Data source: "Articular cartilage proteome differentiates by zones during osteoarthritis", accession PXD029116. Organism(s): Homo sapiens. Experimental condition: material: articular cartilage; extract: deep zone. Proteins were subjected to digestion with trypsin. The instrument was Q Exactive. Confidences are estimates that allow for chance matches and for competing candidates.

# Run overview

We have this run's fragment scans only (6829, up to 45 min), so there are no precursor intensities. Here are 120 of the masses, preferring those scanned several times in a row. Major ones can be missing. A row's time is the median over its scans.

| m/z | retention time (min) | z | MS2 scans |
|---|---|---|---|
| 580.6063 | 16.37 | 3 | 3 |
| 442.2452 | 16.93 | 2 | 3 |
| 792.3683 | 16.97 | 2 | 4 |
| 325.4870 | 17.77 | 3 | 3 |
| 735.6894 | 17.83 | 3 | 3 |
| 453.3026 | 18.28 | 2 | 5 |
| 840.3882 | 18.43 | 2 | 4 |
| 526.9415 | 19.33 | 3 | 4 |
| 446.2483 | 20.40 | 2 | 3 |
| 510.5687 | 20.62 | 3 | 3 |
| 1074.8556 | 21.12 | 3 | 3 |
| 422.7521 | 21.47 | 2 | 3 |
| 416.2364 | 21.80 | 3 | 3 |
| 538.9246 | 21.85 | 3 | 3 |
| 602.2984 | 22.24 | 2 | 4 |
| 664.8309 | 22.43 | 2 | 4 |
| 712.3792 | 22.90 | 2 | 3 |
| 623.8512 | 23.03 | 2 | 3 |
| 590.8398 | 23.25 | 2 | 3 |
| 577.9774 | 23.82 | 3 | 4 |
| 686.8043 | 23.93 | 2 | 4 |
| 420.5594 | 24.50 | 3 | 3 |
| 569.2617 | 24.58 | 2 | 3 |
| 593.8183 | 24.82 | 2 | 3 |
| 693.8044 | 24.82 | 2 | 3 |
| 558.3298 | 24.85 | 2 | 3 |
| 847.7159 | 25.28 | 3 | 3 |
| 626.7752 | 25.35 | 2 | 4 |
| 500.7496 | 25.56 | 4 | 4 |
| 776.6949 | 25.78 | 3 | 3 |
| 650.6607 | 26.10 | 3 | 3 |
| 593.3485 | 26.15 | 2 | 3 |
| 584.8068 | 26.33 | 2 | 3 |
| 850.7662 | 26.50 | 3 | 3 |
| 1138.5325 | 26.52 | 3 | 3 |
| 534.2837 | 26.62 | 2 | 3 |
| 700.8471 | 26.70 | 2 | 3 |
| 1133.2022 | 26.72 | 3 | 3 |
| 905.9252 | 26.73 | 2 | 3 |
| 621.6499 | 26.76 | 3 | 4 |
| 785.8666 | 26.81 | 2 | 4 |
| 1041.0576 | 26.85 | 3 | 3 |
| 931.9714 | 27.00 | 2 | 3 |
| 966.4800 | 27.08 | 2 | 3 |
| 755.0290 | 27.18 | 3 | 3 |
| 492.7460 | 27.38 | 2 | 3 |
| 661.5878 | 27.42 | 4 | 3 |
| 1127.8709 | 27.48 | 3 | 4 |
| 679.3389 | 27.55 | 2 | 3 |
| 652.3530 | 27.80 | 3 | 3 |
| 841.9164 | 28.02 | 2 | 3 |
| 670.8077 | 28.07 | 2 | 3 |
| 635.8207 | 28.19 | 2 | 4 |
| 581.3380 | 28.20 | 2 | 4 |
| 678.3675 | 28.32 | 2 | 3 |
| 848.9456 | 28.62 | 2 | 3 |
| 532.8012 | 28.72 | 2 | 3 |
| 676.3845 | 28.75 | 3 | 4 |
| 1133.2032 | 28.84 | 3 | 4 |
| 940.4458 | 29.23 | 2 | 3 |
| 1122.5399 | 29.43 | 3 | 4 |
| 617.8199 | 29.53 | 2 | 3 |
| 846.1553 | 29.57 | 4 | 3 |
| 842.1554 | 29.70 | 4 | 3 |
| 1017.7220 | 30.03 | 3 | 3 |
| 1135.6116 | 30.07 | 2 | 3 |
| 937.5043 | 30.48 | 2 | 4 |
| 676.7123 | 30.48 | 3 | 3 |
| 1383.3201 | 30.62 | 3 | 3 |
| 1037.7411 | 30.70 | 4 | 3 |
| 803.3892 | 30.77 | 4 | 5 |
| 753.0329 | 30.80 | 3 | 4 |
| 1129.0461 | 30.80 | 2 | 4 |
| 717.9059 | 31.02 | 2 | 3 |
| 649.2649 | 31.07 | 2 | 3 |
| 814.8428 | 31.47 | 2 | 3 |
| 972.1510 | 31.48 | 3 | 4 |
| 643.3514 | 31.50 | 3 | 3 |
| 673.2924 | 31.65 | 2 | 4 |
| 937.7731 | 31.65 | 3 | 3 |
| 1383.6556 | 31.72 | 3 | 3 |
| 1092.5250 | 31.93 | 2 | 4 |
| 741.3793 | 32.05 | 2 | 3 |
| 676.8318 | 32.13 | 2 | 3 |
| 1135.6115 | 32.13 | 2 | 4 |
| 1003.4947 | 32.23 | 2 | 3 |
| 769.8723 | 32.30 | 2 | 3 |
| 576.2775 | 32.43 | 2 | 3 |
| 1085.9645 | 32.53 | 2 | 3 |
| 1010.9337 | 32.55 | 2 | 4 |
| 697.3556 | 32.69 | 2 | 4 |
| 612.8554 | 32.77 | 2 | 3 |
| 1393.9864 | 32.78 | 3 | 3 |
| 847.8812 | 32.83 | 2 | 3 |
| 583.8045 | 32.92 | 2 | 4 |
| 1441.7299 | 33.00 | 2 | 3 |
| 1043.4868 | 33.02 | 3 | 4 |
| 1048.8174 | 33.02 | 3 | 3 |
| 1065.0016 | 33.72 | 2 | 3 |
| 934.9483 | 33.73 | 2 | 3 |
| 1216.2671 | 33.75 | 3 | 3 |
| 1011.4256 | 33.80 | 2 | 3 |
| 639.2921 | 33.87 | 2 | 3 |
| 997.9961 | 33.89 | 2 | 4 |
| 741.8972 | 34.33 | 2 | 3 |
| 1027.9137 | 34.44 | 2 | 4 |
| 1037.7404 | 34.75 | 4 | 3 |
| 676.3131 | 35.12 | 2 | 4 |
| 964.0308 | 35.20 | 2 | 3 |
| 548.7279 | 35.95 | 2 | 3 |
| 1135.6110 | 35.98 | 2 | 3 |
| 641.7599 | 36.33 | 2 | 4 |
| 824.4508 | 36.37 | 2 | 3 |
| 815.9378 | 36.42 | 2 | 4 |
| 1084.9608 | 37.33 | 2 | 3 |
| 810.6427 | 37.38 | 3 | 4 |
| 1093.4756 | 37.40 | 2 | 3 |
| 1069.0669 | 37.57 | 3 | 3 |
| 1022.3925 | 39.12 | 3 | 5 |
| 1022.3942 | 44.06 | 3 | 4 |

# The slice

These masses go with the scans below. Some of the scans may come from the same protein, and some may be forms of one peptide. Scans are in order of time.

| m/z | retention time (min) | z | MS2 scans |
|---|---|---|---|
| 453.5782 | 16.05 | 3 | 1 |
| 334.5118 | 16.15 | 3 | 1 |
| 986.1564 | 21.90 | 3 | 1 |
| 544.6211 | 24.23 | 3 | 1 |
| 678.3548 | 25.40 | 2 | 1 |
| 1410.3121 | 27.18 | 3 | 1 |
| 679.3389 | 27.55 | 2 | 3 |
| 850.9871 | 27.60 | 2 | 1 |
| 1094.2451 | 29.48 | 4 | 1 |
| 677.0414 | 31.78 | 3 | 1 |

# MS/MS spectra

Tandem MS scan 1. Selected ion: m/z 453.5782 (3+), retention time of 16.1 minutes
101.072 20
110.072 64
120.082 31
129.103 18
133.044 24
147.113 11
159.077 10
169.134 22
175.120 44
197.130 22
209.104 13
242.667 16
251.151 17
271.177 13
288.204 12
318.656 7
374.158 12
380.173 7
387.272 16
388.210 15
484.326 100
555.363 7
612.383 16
Candidate peptides:
1. LHHAC[+57.0215]QGAPVLR [99%]
Assignments:
  101.072 immonium Q
  110.072 immonium H
  133.044 immonium C(cam)
  169.134 internal PV-CO
  175.120 y1
  197.130 internal PV
  209.104 internal HA
  242.667 y4++
  251.151 b2
  271.177 y2-NH3
  288.204 y2
  387.272 y3
  388.210 b3
  484.326 y4
  555.363 y5
  612.383 y6

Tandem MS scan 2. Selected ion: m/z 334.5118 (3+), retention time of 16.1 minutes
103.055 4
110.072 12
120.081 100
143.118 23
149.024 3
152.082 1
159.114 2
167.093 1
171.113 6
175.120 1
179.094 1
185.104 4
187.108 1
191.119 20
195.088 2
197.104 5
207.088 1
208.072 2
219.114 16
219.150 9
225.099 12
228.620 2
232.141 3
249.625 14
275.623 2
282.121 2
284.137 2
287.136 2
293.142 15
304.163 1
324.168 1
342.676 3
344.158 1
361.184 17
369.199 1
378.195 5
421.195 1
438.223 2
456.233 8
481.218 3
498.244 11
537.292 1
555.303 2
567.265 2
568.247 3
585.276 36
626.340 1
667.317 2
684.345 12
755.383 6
Candidate peptides:
1. VFAVSHGRE [99%]
Assignments:
  110.072 immonium H
  120.081 immonium F
  143.118 internal AV-CO
  159.114 internal VS-CO
  167.093 internal HG-CO
  171.113 internal AV
  187.108 internal VS
  191.119 internal FA-CO
  195.088 internal HG
  197.104 internal SH-CO
  207.088 internal SH-H2O
  219.114 internal FA
  219.150 a2
  225.099 internal SH
  249.625 y4++
  282.121 internal SHG
  284.137 y5-H2O++
  287.136 y2-NH3
  293.142 y5++
  304.163 y2
  324.168 internal VSH
  342.676 y6++
  344.158 y3-NH3
  361.184 y3
  378.195 y7++
  438.223 internal SHGR
  481.218 y4-NH3
  498.244 y4
  567.265 y5-H2O
  568.247 y5-NH3
  585.276 y5
  667.317 y6-NH3
  684.345 y6
  755.383 y7

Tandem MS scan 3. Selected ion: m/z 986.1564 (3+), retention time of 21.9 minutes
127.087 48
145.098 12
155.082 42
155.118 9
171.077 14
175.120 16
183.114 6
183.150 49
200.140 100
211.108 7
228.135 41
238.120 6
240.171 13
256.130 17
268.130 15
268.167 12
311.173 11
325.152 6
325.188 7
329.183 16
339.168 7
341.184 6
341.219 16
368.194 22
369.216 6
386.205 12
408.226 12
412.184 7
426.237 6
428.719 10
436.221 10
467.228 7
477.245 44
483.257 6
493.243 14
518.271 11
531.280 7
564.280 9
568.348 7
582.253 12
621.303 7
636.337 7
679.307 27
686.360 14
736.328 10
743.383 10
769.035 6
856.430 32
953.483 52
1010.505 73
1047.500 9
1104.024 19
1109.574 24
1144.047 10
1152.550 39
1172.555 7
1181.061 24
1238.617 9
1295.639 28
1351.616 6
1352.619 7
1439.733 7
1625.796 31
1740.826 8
Candidate peptides:
1. GGSFLC[+57.0215]DQKDGNVRPFPHQGSLRMPR [25%]
2. ITPLSTGTMSGLAIQTAM[+15.9949]DEAFTVEAGAR at M+1 [20%]
3. ITP[+15.9949]LSTGTMSGLAIQTAMDEAFTVEAGAR at M+1 [5%]
Assignments for the first candidate:
  175.120 y1
  1295.639 y22-H2O++

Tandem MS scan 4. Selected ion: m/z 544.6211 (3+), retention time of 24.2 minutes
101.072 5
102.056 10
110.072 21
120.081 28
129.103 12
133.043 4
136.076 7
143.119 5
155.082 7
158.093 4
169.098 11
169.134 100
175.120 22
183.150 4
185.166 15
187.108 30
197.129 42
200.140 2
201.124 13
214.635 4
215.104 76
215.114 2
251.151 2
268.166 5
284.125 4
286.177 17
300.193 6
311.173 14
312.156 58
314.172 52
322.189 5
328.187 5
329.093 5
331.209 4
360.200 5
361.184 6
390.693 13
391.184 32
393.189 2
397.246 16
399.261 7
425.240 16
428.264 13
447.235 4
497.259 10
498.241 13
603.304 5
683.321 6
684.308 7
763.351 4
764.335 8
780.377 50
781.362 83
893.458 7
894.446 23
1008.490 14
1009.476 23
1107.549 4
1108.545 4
Candidate peptides:
1. VDVIPVN[+0.9840]LPGEHGQ[+0.9840]R [95%]
Assignments:
  102.056 immonium E
  110.072 immonium H
  155.082 internal PG
  158.093 y1-NH3
  169.134 internal PV-CO
  175.120 y1
  187.108 a2
  197.129 internal PV
  215.104 b2
  268.166 internal LPG
  284.125 internal PGE
  286.177 a3
  312.156 internal PVN[+0.9840]
  314.172 b3
  328.187 internal DVI
  361.184 y3
  391.184 y7++
  425.240 internal DVIP
  498.241 y4
  603.304 y11++
  684.308 y6
  763.351 y7-H2O
  764.335 y7-NH3
  781.362 y7
  894.446 y8
  1009.476 y9
  1108.545 y10

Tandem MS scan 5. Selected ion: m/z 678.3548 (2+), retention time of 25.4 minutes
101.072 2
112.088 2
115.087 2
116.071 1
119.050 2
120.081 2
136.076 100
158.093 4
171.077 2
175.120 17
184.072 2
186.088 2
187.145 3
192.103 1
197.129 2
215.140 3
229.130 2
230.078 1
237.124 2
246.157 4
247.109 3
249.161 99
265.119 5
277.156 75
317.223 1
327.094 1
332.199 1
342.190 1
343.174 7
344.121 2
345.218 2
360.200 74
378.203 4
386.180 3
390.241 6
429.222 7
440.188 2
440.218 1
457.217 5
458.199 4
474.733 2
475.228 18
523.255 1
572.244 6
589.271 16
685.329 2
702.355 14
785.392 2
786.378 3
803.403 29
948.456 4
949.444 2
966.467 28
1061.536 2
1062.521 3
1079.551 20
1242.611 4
Candidate peptides:
1. IYLYTLNDNAR [99%]
Assignments:
  112.088 immonium R-NH3
  136.076 immonium Y
  158.093 y1-NH3
  175.120 y1
  186.088 internal NA
  187.145 internal TL-CO
  197.129 internal TL-H2O
  215.140 internal TL
  229.130 y2-NH3
  230.078 internal ND
  237.124 internal YT-CO
  246.157 y2
  247.109 internal YT-H2O
  249.161 a2
  265.119 internal YT
  277.156 b2
  342.190 y3-H2O
  343.174 y3-NH3
  344.121 internal NDN
  360.200 y3
  378.203 internal LYT
  390.241 b3
  440.218 internal YLY
  457.217 y4-H2O
  458.199 y4-NH3
  474.733 y8-H2O++
  475.228 y4
  572.244 y5-NH3
  589.271 y5
  685.329 y6-NH3
  702.355 y6
  785.392 y7-H2O
  786.378 y7-NH3
  803.403 y7
  948.456 y8-H2O
  949.444 y8-NH3
  966.467 y8
  1061.536 y9-H2O
  1062.521 y9-NH3
  1079.551 y9
  1242.611 y10

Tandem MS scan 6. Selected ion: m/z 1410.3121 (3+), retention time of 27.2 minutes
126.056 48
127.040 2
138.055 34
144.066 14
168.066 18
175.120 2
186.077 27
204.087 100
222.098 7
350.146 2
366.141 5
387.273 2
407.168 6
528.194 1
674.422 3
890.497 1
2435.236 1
Candidate peptides: unknown

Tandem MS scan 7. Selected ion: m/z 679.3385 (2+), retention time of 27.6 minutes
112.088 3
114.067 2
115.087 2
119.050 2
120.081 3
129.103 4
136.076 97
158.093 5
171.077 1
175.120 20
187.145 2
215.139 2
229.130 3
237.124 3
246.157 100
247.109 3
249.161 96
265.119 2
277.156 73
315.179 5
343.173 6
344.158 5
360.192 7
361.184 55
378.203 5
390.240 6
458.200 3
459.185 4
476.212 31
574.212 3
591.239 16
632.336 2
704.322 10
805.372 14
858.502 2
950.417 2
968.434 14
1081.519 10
Relative to scan 5, this peptide measures about 1.97 Da heavier. Shared peaks include scan 5's b2, b3, y1 and y2. Moved by the same mass: that scan's y5 to 591.239, y6 to 704.322, y7 to 805.372, y8 to 968.434, y9 to 1081.519.
Candidate peptides:
1. IYLYTLN[+0.9840]DN[+0.9840]AR [99%]
Assignments:
  112.088 immonium R-NH3
  136.076 immonium Y
  158.093 y1-NH3
  175.120 y1
  187.145 internal TL-CO
  215.139 internal TL
  229.130 y2-NH3
  237.124 internal YT-CO
  246.157 y2
  247.109 internal YT-H2O
  249.161 a2
  265.119 internal YT
  277.156 b2
  343.173 y3-H2O
  344.158 y3-NH3
  360.192 internal LYT-H2O
  361.184 y3
  378.203 internal LYT
  390.240 b3
  458.200 y4-H2O
  459.185 y4-NH3
  476.212 y4
  574.212 y5-NH3
  591.239 y5
  704.322 y6
  805.372 y7
  950.417 y8-H2O
  968.434 y8
  1081.519 y9

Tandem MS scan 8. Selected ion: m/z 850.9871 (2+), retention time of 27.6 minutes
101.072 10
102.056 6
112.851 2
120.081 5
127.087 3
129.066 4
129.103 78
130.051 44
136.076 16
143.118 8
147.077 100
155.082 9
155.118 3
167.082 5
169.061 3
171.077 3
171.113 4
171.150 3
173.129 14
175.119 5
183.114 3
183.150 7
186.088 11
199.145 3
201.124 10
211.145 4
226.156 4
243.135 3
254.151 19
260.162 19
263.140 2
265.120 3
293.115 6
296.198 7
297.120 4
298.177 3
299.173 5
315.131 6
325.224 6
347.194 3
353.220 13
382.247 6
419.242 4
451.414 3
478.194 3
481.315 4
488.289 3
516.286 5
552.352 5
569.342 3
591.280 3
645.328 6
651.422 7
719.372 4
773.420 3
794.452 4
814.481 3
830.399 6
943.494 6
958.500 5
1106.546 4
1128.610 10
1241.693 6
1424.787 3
Candidate peptides:
1. GLKPGVVYEGQLISIQ [99%]
Assignments:
  101.072 immonium Q
  102.056 immonium E
  127.087 internal PG-CO
  129.066 y1-H2O
  130.051 y1-NH3
  136.076 immonium Y
  143.118 a2
  147.077 y1
  155.082 internal PG
  171.113 b2
  171.150 internal VV-CO
  173.129 internal IS-CO
  183.114 internal IS-H2O
  186.088 internal GQ
  199.145 internal VV
  201.124 internal IS
  226.156 internal KP
  243.135 y2-NH3
  254.151 internal PGV
  260.162 y2
  263.140 internal VY
  265.120 internal YE-CO
  293.115 internal YE
  297.120 internal EGQ-H2O
  299.173 internal GQL
  315.131 internal EGQ
  347.194 y3
  353.220 internal PGVV
  382.247 internal KPGV
  478.194 internal YEGQ
  516.286 internal PGVVY
  552.352 b6
  645.328 internal PGVVYE
  651.422 b7
  814.481 b8
  1128.610 b11
  1241.693 b12
  1424.787 b14-NH3

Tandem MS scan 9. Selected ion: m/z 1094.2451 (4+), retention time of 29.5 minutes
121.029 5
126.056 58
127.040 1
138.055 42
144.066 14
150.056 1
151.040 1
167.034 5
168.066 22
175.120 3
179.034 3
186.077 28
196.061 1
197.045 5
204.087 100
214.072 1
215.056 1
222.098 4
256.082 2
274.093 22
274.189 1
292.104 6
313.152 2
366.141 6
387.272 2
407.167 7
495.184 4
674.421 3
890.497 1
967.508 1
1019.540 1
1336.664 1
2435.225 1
Candidate peptides: no reliable match

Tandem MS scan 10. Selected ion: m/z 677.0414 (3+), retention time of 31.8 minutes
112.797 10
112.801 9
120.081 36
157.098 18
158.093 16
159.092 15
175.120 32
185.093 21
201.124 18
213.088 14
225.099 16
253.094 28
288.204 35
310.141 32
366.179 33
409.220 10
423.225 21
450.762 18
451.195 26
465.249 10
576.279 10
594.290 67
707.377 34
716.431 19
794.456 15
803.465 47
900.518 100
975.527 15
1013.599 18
Candidate peptides:
1. N[+0.9840]HLVEIPPN[+0.9840]LPSSLVELR [95%]
Assignments:
  157.098 internal PS-CO
  158.093 y1-NH3
  175.120 y1
  185.093 internal PS
  201.124 internal SL
  213.088 internal PN[+0.9840]
  225.099 a2
  253.094 b2
  288.204 y2
  310.141 internal PPN[+0.9840]
  366.179 b3
  423.225 internal IPPN[+0.9840]
  450.762 y8++
  465.249 b4
  576.279 b5-H2O
  594.290 b5
  707.377 b6
  716.431 y6
  803.465 y7
  900.518 y8
  1013.599 y9

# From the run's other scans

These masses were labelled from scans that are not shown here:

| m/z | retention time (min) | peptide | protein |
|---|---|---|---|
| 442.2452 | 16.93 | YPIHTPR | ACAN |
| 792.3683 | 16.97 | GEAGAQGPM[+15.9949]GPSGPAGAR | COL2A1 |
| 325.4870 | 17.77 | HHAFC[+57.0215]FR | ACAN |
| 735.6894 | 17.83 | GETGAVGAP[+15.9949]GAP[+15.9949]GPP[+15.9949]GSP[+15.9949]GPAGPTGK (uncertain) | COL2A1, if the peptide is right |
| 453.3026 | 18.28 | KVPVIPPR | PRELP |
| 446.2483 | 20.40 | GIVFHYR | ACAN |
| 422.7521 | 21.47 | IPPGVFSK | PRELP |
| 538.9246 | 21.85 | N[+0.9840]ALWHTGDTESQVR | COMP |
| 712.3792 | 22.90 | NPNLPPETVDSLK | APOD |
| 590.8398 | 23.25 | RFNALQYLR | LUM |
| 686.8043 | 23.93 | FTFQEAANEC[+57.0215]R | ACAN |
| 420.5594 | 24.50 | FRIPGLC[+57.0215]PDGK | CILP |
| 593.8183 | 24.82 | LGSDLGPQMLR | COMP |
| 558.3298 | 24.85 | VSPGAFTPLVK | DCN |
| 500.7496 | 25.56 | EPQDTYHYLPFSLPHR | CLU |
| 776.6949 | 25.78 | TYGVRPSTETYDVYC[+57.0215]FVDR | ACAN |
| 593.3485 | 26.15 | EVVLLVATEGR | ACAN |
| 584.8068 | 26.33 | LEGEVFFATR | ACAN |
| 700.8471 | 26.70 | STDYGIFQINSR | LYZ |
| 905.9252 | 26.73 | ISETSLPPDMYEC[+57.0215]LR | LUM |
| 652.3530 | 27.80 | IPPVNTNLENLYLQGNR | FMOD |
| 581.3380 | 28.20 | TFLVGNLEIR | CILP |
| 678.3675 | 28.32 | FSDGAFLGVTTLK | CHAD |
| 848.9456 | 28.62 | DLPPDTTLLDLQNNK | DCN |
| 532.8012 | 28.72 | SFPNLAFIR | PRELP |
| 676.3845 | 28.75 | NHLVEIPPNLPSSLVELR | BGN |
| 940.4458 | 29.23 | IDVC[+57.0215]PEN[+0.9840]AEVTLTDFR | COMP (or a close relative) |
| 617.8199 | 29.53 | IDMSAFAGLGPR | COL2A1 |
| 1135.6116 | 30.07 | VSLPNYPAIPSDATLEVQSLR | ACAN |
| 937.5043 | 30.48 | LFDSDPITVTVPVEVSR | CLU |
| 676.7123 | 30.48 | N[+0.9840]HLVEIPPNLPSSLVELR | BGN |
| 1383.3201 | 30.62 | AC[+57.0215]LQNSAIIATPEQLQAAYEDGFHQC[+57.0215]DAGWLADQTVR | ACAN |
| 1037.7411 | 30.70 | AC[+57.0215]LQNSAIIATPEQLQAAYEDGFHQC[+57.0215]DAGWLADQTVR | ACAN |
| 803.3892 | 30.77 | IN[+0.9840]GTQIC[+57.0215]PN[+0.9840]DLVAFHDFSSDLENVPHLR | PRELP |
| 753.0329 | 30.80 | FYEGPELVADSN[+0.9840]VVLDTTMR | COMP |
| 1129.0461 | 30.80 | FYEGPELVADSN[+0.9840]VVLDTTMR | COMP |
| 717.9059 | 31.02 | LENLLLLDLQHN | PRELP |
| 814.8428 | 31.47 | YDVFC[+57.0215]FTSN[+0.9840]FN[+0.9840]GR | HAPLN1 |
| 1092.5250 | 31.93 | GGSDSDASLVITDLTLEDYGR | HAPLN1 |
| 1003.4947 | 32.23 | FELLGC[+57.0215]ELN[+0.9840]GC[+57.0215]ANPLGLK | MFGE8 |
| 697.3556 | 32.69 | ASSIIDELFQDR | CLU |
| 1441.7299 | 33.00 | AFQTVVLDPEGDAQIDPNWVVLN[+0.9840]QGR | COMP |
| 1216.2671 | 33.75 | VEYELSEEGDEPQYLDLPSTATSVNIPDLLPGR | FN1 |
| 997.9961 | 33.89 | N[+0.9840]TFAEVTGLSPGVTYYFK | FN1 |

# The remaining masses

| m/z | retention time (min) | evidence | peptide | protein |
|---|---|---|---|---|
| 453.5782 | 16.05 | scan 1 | LHHAC[+57.0215]QGAPVLR | FGFBP2 |
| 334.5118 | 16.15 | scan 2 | VFAVSHGRE | FN1 |
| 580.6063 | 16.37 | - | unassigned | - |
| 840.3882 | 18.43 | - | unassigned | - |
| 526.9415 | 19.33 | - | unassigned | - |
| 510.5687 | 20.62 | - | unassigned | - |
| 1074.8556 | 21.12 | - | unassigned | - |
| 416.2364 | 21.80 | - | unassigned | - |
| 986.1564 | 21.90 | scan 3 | GGSFLC[+57.0215]DQKDGNVRPFPHQGSLRMPR (only a guess) | - |
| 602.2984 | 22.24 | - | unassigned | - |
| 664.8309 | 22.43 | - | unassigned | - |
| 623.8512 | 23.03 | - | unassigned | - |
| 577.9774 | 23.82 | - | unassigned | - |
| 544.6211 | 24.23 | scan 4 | VDVIPVN[+0.9840]LPGEHGQ[+0.9840]R | FN1 |
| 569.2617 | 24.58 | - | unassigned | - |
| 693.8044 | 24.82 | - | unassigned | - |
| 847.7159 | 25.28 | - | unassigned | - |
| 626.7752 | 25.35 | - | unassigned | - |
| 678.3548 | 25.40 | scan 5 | IYLYTLNDNAR | FN1 |
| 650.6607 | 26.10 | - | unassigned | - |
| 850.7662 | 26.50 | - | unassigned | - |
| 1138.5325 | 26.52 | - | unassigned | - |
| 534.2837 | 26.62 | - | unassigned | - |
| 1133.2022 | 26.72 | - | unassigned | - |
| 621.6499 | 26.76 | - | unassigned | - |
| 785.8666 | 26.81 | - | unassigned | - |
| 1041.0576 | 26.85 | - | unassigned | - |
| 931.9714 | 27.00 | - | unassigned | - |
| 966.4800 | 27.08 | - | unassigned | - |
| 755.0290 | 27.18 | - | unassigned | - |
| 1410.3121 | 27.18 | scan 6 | unassigned | - |
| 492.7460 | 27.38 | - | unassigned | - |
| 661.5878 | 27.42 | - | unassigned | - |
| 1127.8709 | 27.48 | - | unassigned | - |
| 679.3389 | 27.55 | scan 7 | IYLYTLN[+0.9840]DN[+0.9840]AR | FN1 |
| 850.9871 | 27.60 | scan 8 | GLKPGVVYEGQLISIQ | FN1 |
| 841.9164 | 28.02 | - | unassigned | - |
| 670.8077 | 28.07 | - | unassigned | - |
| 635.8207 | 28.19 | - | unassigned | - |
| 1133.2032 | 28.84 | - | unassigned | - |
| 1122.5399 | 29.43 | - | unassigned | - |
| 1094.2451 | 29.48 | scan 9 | unassigned | - |
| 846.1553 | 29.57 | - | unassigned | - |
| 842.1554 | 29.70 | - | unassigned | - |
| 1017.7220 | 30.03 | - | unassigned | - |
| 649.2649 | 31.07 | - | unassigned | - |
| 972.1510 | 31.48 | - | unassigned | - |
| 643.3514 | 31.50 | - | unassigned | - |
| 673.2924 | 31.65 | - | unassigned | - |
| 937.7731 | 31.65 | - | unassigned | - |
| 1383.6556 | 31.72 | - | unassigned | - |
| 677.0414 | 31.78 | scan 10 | N[+0.9840]HLVEIPPN[+0.9840]LPSSLVELR | BGN |
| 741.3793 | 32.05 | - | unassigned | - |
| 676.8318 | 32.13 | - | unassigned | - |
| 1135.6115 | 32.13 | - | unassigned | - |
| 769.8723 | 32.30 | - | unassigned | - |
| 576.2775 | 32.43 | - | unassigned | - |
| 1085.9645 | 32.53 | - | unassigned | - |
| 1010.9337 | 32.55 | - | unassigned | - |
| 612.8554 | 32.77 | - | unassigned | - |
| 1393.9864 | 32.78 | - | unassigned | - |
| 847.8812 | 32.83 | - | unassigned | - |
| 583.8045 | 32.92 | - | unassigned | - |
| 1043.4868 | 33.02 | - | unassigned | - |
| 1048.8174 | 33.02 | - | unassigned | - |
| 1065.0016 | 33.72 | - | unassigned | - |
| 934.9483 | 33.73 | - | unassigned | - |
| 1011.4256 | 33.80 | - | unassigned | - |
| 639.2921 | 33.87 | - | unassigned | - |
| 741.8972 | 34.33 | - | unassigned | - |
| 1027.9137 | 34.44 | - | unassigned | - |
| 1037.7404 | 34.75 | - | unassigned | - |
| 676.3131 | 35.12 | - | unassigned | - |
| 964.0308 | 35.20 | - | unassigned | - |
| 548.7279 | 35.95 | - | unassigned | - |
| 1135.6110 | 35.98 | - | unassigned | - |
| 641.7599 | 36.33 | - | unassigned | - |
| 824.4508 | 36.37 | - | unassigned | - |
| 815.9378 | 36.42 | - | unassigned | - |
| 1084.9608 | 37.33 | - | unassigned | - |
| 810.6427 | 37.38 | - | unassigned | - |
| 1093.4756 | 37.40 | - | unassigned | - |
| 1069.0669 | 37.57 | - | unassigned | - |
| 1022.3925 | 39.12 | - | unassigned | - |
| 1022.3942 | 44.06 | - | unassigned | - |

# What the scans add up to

- Scans 2, 4, 5, 7 and 8: 4 peptides of Fibronectin (FN1, P02751). These scans cover residues 670-685, 939-953, 977-985 and 1972-1982 of its 2477 residues.